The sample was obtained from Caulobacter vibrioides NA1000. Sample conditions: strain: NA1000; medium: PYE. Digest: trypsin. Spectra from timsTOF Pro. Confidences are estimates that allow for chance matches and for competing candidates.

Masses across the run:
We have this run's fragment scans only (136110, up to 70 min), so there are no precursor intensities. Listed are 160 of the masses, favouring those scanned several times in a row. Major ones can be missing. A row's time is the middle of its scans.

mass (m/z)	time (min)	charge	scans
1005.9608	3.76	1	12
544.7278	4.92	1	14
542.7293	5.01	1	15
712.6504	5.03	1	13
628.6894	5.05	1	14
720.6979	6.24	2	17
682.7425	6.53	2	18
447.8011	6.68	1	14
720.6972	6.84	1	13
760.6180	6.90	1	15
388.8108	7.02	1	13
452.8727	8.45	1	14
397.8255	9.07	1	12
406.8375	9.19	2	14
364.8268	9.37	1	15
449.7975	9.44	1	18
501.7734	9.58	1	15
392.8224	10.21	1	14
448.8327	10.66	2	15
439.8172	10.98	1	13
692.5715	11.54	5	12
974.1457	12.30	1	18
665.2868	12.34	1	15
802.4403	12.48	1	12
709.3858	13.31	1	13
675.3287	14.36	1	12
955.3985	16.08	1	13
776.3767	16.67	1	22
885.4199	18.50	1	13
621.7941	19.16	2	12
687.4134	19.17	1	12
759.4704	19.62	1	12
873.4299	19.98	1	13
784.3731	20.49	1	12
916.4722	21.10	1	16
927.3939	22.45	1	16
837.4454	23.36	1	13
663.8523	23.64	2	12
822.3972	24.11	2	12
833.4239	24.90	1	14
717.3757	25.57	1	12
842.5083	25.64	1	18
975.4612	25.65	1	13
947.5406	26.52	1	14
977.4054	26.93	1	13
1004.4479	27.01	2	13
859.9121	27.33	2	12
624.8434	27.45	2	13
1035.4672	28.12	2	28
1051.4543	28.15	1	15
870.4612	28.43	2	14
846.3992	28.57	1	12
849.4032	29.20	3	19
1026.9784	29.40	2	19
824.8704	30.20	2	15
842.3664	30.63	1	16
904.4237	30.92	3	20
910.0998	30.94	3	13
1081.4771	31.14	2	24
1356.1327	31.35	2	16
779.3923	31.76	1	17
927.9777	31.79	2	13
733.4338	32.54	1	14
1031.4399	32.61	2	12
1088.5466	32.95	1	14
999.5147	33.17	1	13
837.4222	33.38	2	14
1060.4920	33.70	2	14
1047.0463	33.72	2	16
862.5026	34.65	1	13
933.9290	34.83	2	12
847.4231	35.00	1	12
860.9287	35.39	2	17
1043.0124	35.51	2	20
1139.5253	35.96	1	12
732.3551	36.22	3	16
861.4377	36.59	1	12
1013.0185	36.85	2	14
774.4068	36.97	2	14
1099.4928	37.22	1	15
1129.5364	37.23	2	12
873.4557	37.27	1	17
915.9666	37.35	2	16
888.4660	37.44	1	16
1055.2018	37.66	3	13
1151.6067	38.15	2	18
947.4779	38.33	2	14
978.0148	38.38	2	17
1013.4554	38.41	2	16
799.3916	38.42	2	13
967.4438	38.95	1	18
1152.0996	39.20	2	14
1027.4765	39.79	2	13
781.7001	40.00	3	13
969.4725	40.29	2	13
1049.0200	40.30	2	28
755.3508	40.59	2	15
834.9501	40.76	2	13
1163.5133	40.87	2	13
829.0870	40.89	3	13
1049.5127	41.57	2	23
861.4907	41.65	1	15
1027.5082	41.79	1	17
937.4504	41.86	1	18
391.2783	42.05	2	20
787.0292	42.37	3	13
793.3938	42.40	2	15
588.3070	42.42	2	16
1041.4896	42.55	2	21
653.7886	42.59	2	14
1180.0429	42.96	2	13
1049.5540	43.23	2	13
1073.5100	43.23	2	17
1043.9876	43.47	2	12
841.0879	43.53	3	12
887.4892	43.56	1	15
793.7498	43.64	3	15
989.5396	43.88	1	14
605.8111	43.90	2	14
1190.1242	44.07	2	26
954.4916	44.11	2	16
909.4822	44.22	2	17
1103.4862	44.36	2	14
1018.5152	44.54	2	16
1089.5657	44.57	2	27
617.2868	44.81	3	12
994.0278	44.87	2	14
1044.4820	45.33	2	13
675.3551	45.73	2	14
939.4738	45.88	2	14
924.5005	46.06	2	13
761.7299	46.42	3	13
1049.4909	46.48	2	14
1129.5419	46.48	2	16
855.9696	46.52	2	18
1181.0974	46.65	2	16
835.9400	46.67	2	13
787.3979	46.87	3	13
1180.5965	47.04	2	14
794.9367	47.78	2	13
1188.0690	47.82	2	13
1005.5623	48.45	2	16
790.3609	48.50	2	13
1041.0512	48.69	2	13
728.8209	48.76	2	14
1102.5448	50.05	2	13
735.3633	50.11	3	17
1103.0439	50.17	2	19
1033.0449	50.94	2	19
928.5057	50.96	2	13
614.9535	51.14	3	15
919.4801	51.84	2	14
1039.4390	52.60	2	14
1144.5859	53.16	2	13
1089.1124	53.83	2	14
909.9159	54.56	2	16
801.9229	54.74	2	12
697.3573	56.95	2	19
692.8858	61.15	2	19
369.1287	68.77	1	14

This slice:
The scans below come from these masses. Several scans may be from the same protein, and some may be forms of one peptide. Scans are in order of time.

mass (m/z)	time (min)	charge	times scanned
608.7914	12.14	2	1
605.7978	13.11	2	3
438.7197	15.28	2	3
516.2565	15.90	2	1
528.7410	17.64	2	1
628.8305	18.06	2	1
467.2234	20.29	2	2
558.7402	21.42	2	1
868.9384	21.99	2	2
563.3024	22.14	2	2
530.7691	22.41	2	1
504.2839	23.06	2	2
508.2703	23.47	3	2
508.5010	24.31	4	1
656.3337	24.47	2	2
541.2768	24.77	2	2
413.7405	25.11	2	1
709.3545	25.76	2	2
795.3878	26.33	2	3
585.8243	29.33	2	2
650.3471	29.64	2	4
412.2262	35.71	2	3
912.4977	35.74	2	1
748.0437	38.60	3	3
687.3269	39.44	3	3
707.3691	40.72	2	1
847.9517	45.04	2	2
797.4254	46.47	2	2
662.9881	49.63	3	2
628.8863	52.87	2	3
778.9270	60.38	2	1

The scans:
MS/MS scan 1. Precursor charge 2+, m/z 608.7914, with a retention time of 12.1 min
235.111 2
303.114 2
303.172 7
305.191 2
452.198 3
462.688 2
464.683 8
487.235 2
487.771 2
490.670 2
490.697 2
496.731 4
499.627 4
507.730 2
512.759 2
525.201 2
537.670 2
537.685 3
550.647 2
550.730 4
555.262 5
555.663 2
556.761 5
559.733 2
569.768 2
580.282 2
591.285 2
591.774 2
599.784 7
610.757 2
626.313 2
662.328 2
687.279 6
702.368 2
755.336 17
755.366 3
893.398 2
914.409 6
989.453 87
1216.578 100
Peptide matches: {"NLPHEAHDQR": "98%"}
Source protein: 5-formyltetrahydrofolate cyclo-ligase (CCNA_03354, A0A0H3CBD3)
Fragment annotation: 303.172 [y2] | 555.262 [y4] | 591.285 [b5] | 599.784 [precursor-H2O++] | 626.313 [y5] | 662.328 [b6] | 687.279 [PHEAHD internal] | 755.336 [y6] | 914.409 [b8] | 989.453 [y8] | 1216.578 [precursor]

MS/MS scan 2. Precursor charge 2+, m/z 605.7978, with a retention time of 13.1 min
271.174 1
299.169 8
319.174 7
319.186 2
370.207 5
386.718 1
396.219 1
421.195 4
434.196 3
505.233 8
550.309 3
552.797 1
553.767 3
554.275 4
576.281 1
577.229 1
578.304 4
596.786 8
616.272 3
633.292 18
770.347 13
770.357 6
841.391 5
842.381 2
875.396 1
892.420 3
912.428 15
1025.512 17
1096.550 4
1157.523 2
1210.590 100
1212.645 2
Peptide matches: {"NALAAHQADSGR": "99%"}
Source protein: Intermediate filament-like cell shape determinant creS (creS, A0A0H3CD98)
Fragment annotation: 271.174 [a3] | 299.169 [b3] | 319.174 [y3] | 370.207 [b4] | 421.195 [y8++] | 434.196 [y4] | 505.233 [y5] | 550.309 [a6] | 578.304 [b6] | 596.786 [precursor-H2O++] | 616.272 [y6-NH3] | 633.292 [y6] | 770.357 [y7] | 841.391 [y8] | 875.396 [b9-NH3] | 892.420 [b9] | 912.428 [y9] | 1025.512 [y10] | 1096.550 [y11] | 1210.590 [precursor]

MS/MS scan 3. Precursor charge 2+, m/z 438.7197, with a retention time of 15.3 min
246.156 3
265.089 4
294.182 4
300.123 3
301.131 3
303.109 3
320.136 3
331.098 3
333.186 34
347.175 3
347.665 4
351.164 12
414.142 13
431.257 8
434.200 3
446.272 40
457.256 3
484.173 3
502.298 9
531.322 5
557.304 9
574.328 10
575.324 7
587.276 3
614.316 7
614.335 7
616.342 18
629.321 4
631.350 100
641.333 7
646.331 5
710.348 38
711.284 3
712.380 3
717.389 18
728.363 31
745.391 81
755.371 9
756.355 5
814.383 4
Peptide matches: {"MNGQISAR": "99%"}
Source protein: Intermediate filament-like cell shape determinant creS (creS, A0A0H3CD98)
Fragment annotation: 246.156 [y2] | 303.109 [b3] | 333.186 [y3] | 414.142 [b4-NH3] | 446.272 [y4] | 557.304 [y5-NH3] | 574.328 [y5] | 614.316 [y6-NH3] | 631.350 [y6] | 728.363 [y7-NH3] | 745.391 [y7]

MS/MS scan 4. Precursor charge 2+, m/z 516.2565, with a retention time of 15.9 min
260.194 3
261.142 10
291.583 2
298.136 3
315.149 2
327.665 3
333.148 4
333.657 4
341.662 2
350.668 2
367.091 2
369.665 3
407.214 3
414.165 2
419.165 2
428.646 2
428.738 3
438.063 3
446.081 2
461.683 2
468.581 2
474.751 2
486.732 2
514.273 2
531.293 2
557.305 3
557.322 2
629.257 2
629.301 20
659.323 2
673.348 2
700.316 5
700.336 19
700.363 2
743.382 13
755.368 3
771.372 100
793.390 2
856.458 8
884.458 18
Peptide matches: {"RQTQDAALE": "95%"}
Source protein: Intermediate filament-like cell shape determinant creS (creS, A0A0H3CD98)
Fragment annotation: 261.142 [y2] | 315.149 [b5++] | 341.662 [b6-H2O++] | 350.668 [b6++] | 514.273 [b4] | 629.301 [b5] | 700.336 [b6] | 743.382 [a7] | 771.372 [b7] | 856.458 [a8] | 884.458 [b8]

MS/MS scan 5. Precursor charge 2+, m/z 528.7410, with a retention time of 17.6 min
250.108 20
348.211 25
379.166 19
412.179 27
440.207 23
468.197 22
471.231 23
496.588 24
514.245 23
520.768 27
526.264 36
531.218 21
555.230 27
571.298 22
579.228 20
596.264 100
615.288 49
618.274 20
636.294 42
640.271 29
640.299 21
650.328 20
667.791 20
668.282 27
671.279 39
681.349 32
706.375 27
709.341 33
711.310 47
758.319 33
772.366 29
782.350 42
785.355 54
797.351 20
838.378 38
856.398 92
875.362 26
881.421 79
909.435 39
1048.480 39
Peptide matches: {"AEAMQHQIE": "98%"}
Source protein: Intermediate filament-like cell shape determinant creS (creS, A0A0H3CD98)
Fragment annotation: 526.264 [y4] | 531.218 [b5] | 668.282 [b6] | 785.355 [y6] | 838.378 [y7-H2O] | 856.398 [y7] | 909.435 [b8]

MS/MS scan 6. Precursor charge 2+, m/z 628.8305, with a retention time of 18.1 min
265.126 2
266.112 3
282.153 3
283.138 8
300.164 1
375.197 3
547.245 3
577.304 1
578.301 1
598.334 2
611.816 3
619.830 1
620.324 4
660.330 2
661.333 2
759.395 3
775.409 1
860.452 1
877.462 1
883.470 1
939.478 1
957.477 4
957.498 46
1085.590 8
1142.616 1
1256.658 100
Peptide matches: {"NGKPTVLGDEAR": "99%"}
Source protein: Intermediate filament-like cell shape determinant creS (creS, A0A0H3CD98)
Fragment annotation: 282.153 [b3-H2O] | 283.138 [b3-NH3] | 300.164 [b3] | 375.197 [y3] | 547.245 [y5] | 619.830 [precursor-H2O++] | 620.324 [precursor-NH3++] | 660.330 [y6] | 759.395 [y7] | 860.452 [y8] | 939.478 [y9-H2O] | 957.498 [y9] | 1085.590 [y10] | 1142.616 [y11] | 1256.658 [precursor]

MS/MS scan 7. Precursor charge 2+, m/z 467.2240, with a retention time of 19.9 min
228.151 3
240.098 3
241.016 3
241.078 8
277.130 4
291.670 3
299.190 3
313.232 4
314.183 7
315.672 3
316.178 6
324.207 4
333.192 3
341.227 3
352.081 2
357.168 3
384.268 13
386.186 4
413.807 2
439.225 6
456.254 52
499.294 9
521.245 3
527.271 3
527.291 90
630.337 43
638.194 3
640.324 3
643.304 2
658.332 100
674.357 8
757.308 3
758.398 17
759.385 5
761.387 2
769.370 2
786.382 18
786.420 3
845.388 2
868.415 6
Peptide matches: {"ARLDAMQE": "95%"}
Source protein: Intermediate filament-like cell shape determinant creS (creS, A0A0H3CD98)
Fragment annotation: 313.232 [a3] | 341.227 [b3] | 439.225 [b4-NH3] | 456.254 [b4] | 499.294 [a5] | 527.291 [b5] | 630.337 [a6] | 640.324 [b6-H2O] | 658.332 [b6] | 758.398 [a7] | 769.370 [b7-NH3] | 786.382 [b7]

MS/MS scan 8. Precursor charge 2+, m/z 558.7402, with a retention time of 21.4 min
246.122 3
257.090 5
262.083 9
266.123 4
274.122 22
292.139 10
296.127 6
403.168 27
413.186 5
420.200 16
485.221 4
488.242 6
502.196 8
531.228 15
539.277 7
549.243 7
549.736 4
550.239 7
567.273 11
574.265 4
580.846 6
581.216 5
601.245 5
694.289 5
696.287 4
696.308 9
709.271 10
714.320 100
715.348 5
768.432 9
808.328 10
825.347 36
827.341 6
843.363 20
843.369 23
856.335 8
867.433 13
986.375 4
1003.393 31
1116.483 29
Peptide matches: {"IC[Carbamidomethyl]EPGHQFE": "99%"}
Source protein: N-acyl-D-glucosamine 2-epimerase (CCNA_03732, A0A0H3CCZ1)
Fragment annotation: 246.122 [a2] | 266.123 [HQ internal] | 274.122 [b2] | 292.139 [PGH internal] | 403.168 [b3] | 413.186 [y7-H2O++] | 420.200 [PGHQ internal] | 485.221 [b8++] | 502.196 [y8++] | 549.736 [precursor-H2O++] | 550.239 [precursor-NH3++] | 694.289 [b6] | 696.308 [y6-H2O] | 714.320 [y6] | 825.347 [y7-H2O] | 843.363 [y7] | 986.375 [y8-NH3] | 1003.393 [y8] | 1116.483 [precursor]

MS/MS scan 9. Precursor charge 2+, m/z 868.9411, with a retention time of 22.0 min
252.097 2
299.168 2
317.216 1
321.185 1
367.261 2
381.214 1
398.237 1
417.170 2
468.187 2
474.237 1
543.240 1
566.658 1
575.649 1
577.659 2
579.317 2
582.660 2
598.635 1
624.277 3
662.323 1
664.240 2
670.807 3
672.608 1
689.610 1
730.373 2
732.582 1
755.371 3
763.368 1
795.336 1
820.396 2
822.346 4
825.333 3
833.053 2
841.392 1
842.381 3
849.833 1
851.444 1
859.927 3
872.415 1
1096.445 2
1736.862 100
Peptide matches: {"VQAVENALAAHQADSGR": "90%"}
Source protein: Intermediate filament-like cell shape determinant creS (creS, A0A0H3CD98)
Fragment annotation: 299.168 [b3] | 381.214 [b4-NH3] | 398.237 [b4] | 417.170 [y4-NH3] | 755.371 [y15++] | 841.392 [y8] | 859.927 [precursor-H2O++] | 1736.862 [precursor]

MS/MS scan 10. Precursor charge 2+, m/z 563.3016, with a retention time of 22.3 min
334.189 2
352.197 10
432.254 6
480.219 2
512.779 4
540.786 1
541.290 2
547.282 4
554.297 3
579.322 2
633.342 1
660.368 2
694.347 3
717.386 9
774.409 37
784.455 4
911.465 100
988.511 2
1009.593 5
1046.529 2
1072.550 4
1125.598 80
Peptide matches: {"TIHGGLDSIGR": "99%"}
Source protein: Intermediate filament-like cell shape determinant creS (creS, A0A0H3CD98)
Fragment annotation: 334.189 [b3-H2O] | 352.197 [b3] | 432.254 [y4] | 512.779 [y10++] | 547.282 [y5] | 554.297 [precursor-H2O++] | 579.322 [b6] | 660.368 [y6] | 694.347 [b7] | 717.386 [y7] | 774.409 [y8] | 911.465 [y9] | 1125.598 [precursor]

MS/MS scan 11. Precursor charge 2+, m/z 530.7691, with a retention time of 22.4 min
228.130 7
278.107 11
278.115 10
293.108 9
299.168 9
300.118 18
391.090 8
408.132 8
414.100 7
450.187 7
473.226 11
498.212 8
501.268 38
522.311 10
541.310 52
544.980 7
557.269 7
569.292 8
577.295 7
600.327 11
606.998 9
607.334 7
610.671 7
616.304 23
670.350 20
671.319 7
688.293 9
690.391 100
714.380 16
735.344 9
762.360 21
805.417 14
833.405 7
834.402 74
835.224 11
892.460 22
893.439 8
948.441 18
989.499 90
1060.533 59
Peptide matches: {"APSDPALYAR": "99%"}
Source protein: Inner membrane protein (CCNA_00072, A0A0H3C2N3)
Fragment annotation: 300.118 [PSD internal] | 690.391 [y6] | 805.417 [y7] | 892.460 [y8] | 989.499 [y9] | 1060.533 [precursor]

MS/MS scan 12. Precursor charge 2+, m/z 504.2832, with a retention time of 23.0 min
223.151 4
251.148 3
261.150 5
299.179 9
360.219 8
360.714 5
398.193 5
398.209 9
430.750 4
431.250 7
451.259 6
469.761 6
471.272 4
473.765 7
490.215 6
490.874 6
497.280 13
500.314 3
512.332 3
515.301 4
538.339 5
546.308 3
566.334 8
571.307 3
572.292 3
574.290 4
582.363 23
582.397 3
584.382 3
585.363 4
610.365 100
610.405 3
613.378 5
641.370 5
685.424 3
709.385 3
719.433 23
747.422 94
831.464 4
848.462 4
Peptide matches: {"AARPTLHLE": "95%"}
Source protein: Cell division ATP-binding protein FtsE (ftsE, A0A0H3CBQ9)
Fragment annotation: 251.148 [LH internal] | 299.179 [b3] | 497.280 [b5] | 610.365 [b6] | 709.385 [y6] | 719.433 [a7] | 747.422 [b7] | 848.462 [y7-NH3]

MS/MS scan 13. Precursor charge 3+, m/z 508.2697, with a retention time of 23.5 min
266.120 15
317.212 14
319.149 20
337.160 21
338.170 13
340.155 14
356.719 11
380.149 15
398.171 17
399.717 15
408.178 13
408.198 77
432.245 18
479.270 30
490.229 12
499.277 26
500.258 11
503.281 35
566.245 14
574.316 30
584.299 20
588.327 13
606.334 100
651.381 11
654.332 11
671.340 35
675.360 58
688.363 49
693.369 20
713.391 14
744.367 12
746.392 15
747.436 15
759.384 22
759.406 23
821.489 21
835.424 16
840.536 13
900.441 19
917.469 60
Peptide matches: {"HQAAVVSAANAADLGK": "99%"}
Source protein: SWIM zinc finger family protein (CCNA_03596, A0A0H3CC00)
Fragment annotation: 266.120 [b2] | 317.212 [y3] | 319.149 [b3-H2O] | 337.160 [b3] | 408.198 [b4] | 432.245 [y4] | 500.258 [y11-NH3++] | 503.281 [y5] | 574.316 [y6] | 588.327 [b6-H2O] | 606.334 [b6] | 671.340 [y7-NH3] | 675.360 [b7-H2O] | 688.363 [y7] | 693.369 [b7] | 746.392 [b8-H2O] | 759.406 [y8] | 900.441 [y10-NH3] | 917.469 [y10]

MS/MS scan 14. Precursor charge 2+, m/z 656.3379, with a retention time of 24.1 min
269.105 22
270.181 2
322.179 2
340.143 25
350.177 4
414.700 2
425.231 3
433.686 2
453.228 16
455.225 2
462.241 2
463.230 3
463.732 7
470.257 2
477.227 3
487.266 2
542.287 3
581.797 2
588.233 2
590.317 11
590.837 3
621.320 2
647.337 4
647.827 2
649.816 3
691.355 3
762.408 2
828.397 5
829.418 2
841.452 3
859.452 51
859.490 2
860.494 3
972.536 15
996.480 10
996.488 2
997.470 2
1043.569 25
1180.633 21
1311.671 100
Peptide matches: {"MHALPATLSGGEK": "99%"}
Source protein: Cell division ATP-binding protein FtsE (ftsE, A0A0H3CBQ9)
Fragment annotation: 269.105 [b2] | 340.143 [b3] | 425.231 [a4] | 453.228 [b4] | 477.227 [y5] | 590.317 [y6] | 621.320 [b6] | 647.337 [precursor-H2O++] | 647.827 [precursor-NH3++] | 691.355 [y7] | 762.408 [y8] | 841.452 [y9-H2O] | 859.452 [y9] | 972.536 [y10] | 1043.569 [y11] | 1180.633 [y12] | 1311.671 [precursor]

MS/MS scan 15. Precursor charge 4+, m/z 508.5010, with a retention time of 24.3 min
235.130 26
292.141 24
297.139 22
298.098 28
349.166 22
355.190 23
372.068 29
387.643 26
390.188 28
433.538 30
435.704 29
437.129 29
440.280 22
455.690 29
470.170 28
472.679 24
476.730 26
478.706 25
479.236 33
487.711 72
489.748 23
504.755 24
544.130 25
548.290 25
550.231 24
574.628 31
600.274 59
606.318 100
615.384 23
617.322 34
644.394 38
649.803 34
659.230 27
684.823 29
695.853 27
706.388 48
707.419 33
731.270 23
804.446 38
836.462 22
Peptide matches: {"VFHC[Carbamidomethyl]PGHTPGHVVFFHR": "50%", "other": "50%"}
Source protein: Zn-dependent hydrolase, glyoxalase II family (CCNA_01241, A0A0H3C7G9), if the peptide is right
Fragment annotation: 548.290 [y9++] | 606.318 [y4] | 695.853 [y12++] | 804.446 [y6]

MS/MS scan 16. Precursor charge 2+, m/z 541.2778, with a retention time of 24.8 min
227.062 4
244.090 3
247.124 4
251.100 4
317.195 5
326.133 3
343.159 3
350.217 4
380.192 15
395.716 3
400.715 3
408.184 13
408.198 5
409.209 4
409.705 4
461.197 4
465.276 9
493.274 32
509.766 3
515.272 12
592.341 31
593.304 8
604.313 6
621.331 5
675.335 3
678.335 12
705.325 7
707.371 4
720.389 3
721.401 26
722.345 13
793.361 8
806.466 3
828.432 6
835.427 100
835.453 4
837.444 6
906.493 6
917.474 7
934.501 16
Peptide matches: {"IEHLVQDVE": "98%"}
Source protein: Intermediate filament-like cell shape determinant creS (creS, A0A0H3CD98)
Fragment annotation: 244.090 [QD internal] | 247.124 [y2] | 343.159 [VQD internal] | 350.217 [HLV internal] | 380.192 [b3] | 409.209 [b7-H2O++] | 409.705 [b7-NH3++] | 465.276 [a4] | 493.274 [b4] | 592.341 [b5] | 835.427 [b7] | 917.474 [b8-NH3] | 934.501 [b8]

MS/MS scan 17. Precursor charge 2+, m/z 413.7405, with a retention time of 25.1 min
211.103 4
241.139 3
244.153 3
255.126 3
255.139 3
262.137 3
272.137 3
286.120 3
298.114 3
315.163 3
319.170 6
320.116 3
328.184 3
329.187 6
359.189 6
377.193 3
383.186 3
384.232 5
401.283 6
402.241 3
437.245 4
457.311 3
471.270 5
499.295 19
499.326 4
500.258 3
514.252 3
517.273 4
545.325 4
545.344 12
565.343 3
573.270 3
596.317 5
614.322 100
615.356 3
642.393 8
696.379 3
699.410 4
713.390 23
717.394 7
Peptide matches: {"LVDLGGRP": "85%", "other": "15%"}
Source protein: Cell division ATP-binding protein FtsE (ftsE, A0A0H3CBQ9)
Fragment annotation: 328.184 [b3] | 499.295 [y5] | 596.317 [y6-H2O] | 614.322 [y6] | 696.379 [y7-NH3] | 713.390 [y7]

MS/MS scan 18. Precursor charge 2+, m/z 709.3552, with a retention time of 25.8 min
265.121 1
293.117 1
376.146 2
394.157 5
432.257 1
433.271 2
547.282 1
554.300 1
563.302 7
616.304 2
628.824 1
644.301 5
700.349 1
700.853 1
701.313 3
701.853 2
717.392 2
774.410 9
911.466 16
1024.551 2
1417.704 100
Compared with scan 10, the neutral mass is about 292.11 Da heavier. The peaks in common include scan 10's y4, y5, y7, y8 and y9. Shifted by that mass: that scan's b3 to 644.301 (b5 here).
Peptide matches: {"YETIHGGLDSIGR": "99%"}
Source protein: Intermediate filament-like cell shape determinant creS (creS, A0A0H3CD98)
Fragment annotation: 265.121 [a2] | 293.117 [b2] | 376.146 [b3-H2O] | 394.157 [b3] | 432.257 [y4] | 547.282 [y5] | 554.300 [y11-H2O++] | 563.302 [y11++] | 616.304 [a5] | 644.301 [b5] | 700.349 [precursor-H2O++] | 700.853 [precursor-NH3++] | 701.313 [b6] | 717.392 [y7] | 774.410 [y8] | 911.466 [y9] | 1024.551 [y10] | 1417.704 [precursor]

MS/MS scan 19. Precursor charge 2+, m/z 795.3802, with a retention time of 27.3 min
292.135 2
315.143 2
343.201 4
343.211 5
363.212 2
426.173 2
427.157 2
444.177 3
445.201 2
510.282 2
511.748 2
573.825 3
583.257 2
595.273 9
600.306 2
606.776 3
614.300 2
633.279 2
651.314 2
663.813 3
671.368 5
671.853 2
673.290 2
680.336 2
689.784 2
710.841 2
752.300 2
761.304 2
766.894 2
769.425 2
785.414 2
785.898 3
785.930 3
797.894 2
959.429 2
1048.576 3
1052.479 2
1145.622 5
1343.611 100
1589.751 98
Peptide matches: {"FVPGHGPMSTFGAER": "90%"}
Source protein: Zn-dependent hydrolase, glyoxalase II family (CCNA_01241, A0A0H3C7G9)
Fragment annotation: 595.273 [y11++] | 680.336 [y6] | 1052.479 [y10] | 1343.611 [y13] | 1589.751 [precursor]

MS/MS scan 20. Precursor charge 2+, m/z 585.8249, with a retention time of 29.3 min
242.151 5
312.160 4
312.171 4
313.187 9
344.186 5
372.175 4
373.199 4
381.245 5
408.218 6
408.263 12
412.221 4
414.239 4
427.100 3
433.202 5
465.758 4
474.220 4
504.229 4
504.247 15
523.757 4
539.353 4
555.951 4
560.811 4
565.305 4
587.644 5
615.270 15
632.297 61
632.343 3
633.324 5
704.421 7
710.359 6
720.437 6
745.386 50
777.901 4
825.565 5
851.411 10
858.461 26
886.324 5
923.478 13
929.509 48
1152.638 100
Peptide matches: {"QIALIQAEER": "99%"}
Source protein: Intermediate filament-like cell shape determinant creS (creS, A0A0H3CD98)
Fragment annotation: 242.151 [b2] | 313.187 [b3] | 373.199 [y6++] | 408.263 [b4-H2O] | 433.202 [y3] | 504.247 [y4] | 539.353 [b5] | 615.270 [y5-NH3] | 632.297 [y5] | 720.437 [b7-H2O] | 745.386 [y6] | 858.461 [y7] | 929.509 [y8]

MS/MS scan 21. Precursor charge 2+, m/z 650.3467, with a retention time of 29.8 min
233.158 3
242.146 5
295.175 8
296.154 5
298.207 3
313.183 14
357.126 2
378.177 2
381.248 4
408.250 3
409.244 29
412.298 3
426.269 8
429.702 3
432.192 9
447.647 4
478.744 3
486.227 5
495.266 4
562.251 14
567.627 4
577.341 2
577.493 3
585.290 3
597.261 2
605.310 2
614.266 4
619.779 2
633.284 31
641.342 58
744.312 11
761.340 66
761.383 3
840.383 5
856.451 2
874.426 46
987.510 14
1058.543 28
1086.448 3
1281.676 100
Compared with scan 20, the neutral mass is about 129.04 Da heavier. The peaks in common include scan 20's b2 and b3. Shifted by that mass: that scan's y3 to 562.251 (y4 here), y4 to 633.284 (y5 here), y5 to 761.340 (y6 here), y6 to 874.426 (y7 here), y7 to 987.510 (y8 here).
Peptide matches: {"QIALIQAEERE": "99%"}
Source protein: Intermediate filament-like cell shape determinant creS (creS, A0A0H3CD98)
Fragment annotation: 242.146 [b2] | 295.175 [b3-H2O] | 313.183 [b3] | 409.244 [b4-NH3] | 426.269 [b4] | 486.227 [AEER internal] | 562.251 [y4] | 633.284 [y5] | 641.342 [precursor-H2O++] | 744.312 [y6-NH3] | 761.340 [y6] | 874.426 [y7] | 987.510 [y8] | 1058.543 [y9]

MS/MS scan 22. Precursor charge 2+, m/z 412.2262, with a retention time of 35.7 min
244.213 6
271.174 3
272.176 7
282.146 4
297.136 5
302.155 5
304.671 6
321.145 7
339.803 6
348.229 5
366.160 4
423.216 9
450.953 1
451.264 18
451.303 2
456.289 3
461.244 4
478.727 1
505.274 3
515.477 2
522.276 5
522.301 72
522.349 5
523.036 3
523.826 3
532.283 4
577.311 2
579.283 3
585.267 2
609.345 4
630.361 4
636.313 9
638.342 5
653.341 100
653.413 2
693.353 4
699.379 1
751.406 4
Peptide matches: {"GLMAYLR": "90%"}
Source protein: N-acyl-D-glucosamine 2-epimerase (CCNA_03732, A0A0H3CCZ1)
Fragment annotation: 271.174 [y2-NH3] | 302.155 [b3] | 451.264 [y3] | 505.274 [y4-NH3] | 522.301 [y4] | 636.313 [y5-NH3] | 653.341 [y5]

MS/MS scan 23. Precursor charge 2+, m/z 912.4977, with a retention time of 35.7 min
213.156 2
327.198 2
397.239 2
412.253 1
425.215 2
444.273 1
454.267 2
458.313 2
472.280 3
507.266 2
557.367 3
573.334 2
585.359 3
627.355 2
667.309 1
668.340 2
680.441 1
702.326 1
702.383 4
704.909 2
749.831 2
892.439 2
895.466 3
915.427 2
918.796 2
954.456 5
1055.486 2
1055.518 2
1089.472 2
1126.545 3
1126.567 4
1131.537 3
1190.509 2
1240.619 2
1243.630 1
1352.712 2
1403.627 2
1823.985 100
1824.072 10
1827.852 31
Peptide matches: {"LGTTVLIATHDEDLVAR": "90%"}
Source protein: Cell division ATP-binding protein FtsE (ftsE, A0A0H3CBQ9)
Fragment annotation: 454.267 [b5-H2O] | 458.313 [y4] | 472.280 [b5] | 557.367 [a6] | 573.334 [y5] | 585.359 [b6] | 668.340 [y12-NH3++] | 680.441 [b7-H2O] | 702.383 [y6] | 954.456 [y8] | 1055.518 [y9] | 1126.545 [y10] | 1352.712 [y12] | 1823.985 [precursor]

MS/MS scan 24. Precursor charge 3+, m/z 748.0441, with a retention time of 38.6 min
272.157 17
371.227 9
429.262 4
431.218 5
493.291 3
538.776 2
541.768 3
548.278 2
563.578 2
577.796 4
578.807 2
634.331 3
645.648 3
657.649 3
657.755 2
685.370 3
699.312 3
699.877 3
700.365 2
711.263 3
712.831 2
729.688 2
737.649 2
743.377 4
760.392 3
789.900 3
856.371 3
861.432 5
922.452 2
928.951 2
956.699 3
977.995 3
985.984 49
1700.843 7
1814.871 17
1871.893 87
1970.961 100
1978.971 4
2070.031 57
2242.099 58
Peptide matches: {"TAVVGDDVSMLHGVTLGGTGAER": "90%"}
Source protein: Serine acetyltransferase (CCNA_02734, A0A0H3CBB9)
Fragment annotation: 272.157 [b3] | 371.227 [b4] | 431.218 [y9++] | 577.796 [y12++] | 634.331 [y13++] | 743.377 [y15++] | 760.392 [y8] | 861.432 [y9] | 985.984 [y20++] | 1814.871 [y18] | 1871.893 [y19] | 1970.961 [y20] | 2070.031 [y21] | 2242.099 [precursor]

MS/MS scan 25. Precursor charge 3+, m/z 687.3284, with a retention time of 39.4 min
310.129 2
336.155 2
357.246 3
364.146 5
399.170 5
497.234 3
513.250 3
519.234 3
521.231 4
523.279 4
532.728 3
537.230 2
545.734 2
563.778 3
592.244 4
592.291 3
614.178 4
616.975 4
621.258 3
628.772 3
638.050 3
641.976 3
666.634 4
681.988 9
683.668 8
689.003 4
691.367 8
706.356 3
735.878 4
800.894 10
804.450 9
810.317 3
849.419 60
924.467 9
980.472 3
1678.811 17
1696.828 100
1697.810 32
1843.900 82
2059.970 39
Peptide matches: {"TDFPMGNHQDLIDSITQK": "90%"}
Source protein: Zn-dependent hydrolase, glyoxalase II family (CCNA_01241, A0A0H3C7G9)
Fragment annotation: 336.155 [a3] | 364.146 [b3] | 592.244 [b5] | 628.772 [b11++] | 691.367 [y6] | 706.356 [y12++] | 804.450 [y7] | 1678.811 [y15-H2O] | 1696.828 [y15] | 1843.900 [y16] | 2059.970 [precursor]

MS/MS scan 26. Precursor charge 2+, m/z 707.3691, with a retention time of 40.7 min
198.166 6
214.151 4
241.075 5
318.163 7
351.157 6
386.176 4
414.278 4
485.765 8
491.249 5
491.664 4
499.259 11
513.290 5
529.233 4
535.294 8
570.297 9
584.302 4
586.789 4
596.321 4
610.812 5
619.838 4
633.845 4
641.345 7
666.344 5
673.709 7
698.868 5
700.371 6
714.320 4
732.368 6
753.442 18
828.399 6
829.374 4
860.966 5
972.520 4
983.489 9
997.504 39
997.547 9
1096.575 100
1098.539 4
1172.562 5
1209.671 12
Peptide matches: no reliable match

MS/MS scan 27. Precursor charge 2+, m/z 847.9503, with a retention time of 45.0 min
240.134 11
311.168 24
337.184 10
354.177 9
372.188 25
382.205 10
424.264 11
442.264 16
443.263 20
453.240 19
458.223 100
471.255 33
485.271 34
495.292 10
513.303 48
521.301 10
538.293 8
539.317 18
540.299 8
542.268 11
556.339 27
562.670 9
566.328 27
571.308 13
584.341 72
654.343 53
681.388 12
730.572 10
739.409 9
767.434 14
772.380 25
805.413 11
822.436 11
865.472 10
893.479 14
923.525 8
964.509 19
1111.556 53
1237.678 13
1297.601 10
Peptide matches: {"VAASAALPLESNLPAAAE": "90%"}
Source protein: Inner membrane protein (CCNA_00072, A0A0H3C2N3)
Fragment annotation: 240.134 [PAA internal] | 311.168 [b4-H2O] | 382.205 [b5-H2O] | 443.263 [a6] | 453.240 [b6-H2O] | 458.223 [y5] | 471.255 [b6] | 566.328 [b7-H2O] | 571.308 [y6] | 584.341 [b7] | 654.343 [PLESNL internal] | 681.388 [b8] | 772.380 [y8] | 923.525 [b10] | 1111.556 [y11] | 1237.678 [b13]

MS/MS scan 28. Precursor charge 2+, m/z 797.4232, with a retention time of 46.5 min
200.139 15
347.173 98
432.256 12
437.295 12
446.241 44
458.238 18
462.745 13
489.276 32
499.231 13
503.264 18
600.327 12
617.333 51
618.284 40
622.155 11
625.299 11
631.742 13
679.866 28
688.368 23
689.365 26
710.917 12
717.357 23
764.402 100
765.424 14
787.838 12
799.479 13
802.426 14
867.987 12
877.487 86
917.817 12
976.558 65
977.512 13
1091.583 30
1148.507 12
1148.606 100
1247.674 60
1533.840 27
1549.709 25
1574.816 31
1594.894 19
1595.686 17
Peptide matches: {"FAQVGDVLFQGSIGR": "99%"}
Source protein: Zn-dependent hydrolase, glyoxalase II family (CCNA_01241, A0A0H3C7G9)
Fragment annotation: 347.173 [b3] | 432.256 [y4] | 446.241 [b4] | 489.276 [y5] | 503.264 [b5] | 617.333 [y6] | 618.284 [b6] | 679.866 [y13-NH3++] | 688.368 [y13++] | 689.365 [a7] | 717.357 [b7] | 764.402 [y7] | 877.487 [y8] | 976.558 [y9] | 977.512 [b9] | 1091.583 [y10] | 1148.606 [y11] | 1247.674 [y12]

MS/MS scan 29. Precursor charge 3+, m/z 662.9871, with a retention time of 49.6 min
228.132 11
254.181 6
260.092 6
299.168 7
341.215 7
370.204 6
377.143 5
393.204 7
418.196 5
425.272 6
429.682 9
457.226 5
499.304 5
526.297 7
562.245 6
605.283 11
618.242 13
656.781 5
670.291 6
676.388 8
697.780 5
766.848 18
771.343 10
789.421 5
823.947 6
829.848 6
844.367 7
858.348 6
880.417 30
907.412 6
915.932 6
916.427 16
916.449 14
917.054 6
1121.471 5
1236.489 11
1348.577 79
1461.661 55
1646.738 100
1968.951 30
Peptide matches: {"GVAINALLDDFSTHDDGAR": "99%"}
Source protein: N-acyl-D-glucosamine 2-epimerase (CCNA_03732, A0A0H3CCZ1)
Fragment annotation: 228.132 [b3] | 299.168 [AIN internal] | 341.215 [b4] | 418.196 [y4] | 429.682 [y8++] | 457.226 [LLDD internal] | 526.297 [b6] | 618.242 [y11++] | 670.291 [y6] | 766.848 [y14++] | 771.343 [y7] | 880.417 [y16++] | 907.412 [y17-NH3++] | 915.932 [y17++] | 1348.577 [y12] | 1461.661 [y13] | 1646.738 [y15]

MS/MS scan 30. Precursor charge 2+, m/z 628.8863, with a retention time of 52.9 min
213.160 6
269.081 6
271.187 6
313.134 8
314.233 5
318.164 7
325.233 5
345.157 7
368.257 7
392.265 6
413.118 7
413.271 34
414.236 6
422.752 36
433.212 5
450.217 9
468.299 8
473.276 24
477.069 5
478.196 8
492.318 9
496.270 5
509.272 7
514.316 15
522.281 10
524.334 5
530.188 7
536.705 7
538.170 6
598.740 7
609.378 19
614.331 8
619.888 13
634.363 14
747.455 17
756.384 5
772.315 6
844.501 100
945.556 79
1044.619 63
Peptide matches: {"LVVTPLLAFQR": "99%"}
Source protein: 5-formyltetrahydrofolate cyclo-ligase (CCNA_03354, A0A0H3CBD3)
Fragment annotation: 213.160 [b2] | 413.271 [b4] | 414.236 [y7-NH3++] | 422.752 [y7++] | 433.212 [y3-NH3] | 473.276 [y8++] | 492.318 [b5-H2O] | 619.888 [precursor-H2O++] | 634.363 [y5] | 747.455 [y6] | 844.501 [y7] | 945.556 [y8] | 1044.619 [y9]

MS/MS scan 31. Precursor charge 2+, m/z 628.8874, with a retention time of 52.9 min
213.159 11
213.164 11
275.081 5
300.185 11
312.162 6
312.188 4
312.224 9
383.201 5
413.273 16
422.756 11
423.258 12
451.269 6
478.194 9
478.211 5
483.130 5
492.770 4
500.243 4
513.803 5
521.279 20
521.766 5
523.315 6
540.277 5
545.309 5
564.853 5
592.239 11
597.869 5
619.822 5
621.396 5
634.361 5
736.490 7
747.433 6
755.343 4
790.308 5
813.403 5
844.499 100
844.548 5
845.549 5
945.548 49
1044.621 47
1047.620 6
The same precursor as scan 30 and at about the same time. Recurring here: that scan's b2, b4, y5, y7, y7++, y8 and y9.
Peptide matches: {"LVVTPLLAFQR": "99%"}
Source protein: 5-formyltetrahydrofolate cyclo-ligase (CCNA_03354, A0A0H3CBD3)
Fragment annotation: 213.159 [b2] | 312.188 [TPL internal] | 312.224 [b3] | 413.273 [b4] | 422.756 [y7++] | 423.258 [y7++ isotope] | 513.803 [y9-H2O++] | 521.279 [y4] | 634.361 [y5] | 736.490 [b7] | 747.433 [y6] | 844.499 [y7] | 945.548 [y8] | 1044.621 [y9]

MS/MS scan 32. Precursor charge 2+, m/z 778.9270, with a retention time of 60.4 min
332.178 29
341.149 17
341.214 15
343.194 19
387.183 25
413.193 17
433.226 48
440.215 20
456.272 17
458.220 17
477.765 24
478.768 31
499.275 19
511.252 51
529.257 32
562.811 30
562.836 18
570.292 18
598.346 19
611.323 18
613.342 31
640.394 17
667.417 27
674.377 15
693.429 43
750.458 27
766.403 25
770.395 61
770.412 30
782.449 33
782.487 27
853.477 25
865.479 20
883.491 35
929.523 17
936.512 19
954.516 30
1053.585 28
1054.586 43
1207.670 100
Peptide matches: {"TVADAAVAALAVATLAE": "99%"}
Source protein: Inner membrane protein (CCNA_00072, A0A0H3C2N3)
Fragment annotation: 332.178 [y3] | 343.194 [AVAT internal] | 387.183 [b4] | 433.226 [y4] | 440.215 [b5-H2O] | 458.220 [b5] | 511.252 [b6-H2O] | 529.257 [b6] | 770.395 [b9] | 770.412 [precursor-NH3++] | 865.479 [b10-H2O] | 883.491 [b10] | 929.523 [y10] | 936.512 [b11-H2O] | 954.516 [b11] | 1053.585 [b12] | 1207.670 [b14-H2O]

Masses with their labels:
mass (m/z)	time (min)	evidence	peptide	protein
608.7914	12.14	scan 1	NLPHEAHDQR	5-formyltetrahydrofolate cyclo-ligase (A0A0H3CBD3)
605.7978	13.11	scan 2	NALAAHQADSGR	creS
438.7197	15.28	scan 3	MNGQISAR	creS
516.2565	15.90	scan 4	RQTQDAALE	creS
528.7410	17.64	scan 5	AEAMQHQIE	creS
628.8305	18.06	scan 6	NGKPTVLGDEAR	creS
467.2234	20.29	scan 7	ARLDAMQE	creS
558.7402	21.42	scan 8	IC[Carbamidomethyl]EPGHQFE	N-acyl-D-glucosamine 2-epimerase (A0A0H3CCZ1)
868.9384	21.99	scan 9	VQAVENALAAHQADSGR	creS
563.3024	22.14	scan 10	TIHGGLDSIGR	creS
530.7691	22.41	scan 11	APSDPALYAR	Inner membrane protein (A0A0H3C2N3)
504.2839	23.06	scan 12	AARPTLHLE	ftsE
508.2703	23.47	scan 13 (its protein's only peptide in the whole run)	HQAAVVSAANAADLGK	SWIM zinc finger family protein (A0A0H3CC00) (rests on one peptide)
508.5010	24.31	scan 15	VFHC[Carbamidomethyl]PGHTPGHVVFFHR (only a guess)	Zn-dependent hydrolase, glyoxalase II family (A0A0H3C7G9), if the peptide is right
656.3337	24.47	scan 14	MHALPATLSGGEK	ftsE
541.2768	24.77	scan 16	IEHLVQDVE	creS
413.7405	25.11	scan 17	LVDLGGRP	ftsE
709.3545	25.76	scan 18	YETIHGGLDSIGR	creS
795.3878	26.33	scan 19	FVPGHGPMSTFGAER	Zn-dependent hydrolase, glyoxalase II family (A0A0H3C7G9)
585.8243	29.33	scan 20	QIALIQAEER	creS
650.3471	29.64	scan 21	QIALIQAEERE	creS
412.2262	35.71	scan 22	GLMAYLR	N-acyl-D-glucosamine 2-epimerase (A0A0H3CCZ1)
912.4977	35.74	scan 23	LGTTVLIATHDEDLVAR	ftsE
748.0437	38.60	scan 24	TAVVGDDVSMLHGVTLGGTGAER	Serine acetyltransferase (A0A0H3CBB9)
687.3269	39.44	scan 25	TDFPMGNHQDLIDSITQK	Zn-dependent hydrolase, glyoxalase II family (A0A0H3C7G9)
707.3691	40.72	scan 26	unknown	-
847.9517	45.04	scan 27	VAASAALPLESNLPAAAE	Inner membrane protein (A0A0H3C2N3)
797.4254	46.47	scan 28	FAQVGDVLFQGSIGR	Zn-dependent hydrolase, glyoxalase II family (A0A0H3C7G9)
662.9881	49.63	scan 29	GVAINALLDDFSTHDDGAR	N-acyl-D-glucosamine 2-epimerase (A0A0H3CCZ1)
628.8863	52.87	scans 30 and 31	LVVTPLLAFQR	5-formyltetrahydrofolate cyclo-ligase (A0A0H3CBD3)
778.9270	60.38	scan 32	TVADAAVAALAVATLAE	Inner membrane protein (A0A0H3C2N3)

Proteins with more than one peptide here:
- Scans 1, 30 and 31: 2 peptides of 5-formyltetrahydrofolate cyclo-ligase (CCNA_03354, A0A0H3CBD3). These scans cover residues 138-148 and 187-196 of its 214 residues.
- Scans 2, 3, 4, 5, 6, 7, 9, 10, 16, 18, 20 and 21: 12 peptides of Intermediate filament-like cell shape determinant creS (creS, A0A0H3CD98). These scans cover residues 13-33, 42-54, 100-110, 129-137, 171-179, 248-264, 300-307 and 390-397 of its 457 residues.
- Scans 8, 22 and 29: 3 peptides of N-acyl-D-glucosamine 2-epimerase (CCNA_03732, A0A0H3CCZ1). These scans cover residues 238-246, 284-302 and 335-341 of its 386 residues.
- Scans 11, 27 and 32: 3 peptides of Inner membrane protein (CCNA_00072, A0A0H3C2N3). These scans cover residues 12-21, 78-95 and 117-133 of its 298 residues.
- Scans 12, 14, 17 and 23: 4 peptides of Cell division ATP-binding protein FtsE (ftsE, A0A0H3CBQ9). These scans cover residues 144-156, 199-224 and 228-235 of its 235 residues.
- Scans 19, 25 and 28: 3 peptides of Zn-dependent hydrolase, glyoxalase II family (CCNA_01241, A0A0H3C7G9). These scans cover residues 152-184 and 194-208 of its 238 residues. Scan 15 may belong here too.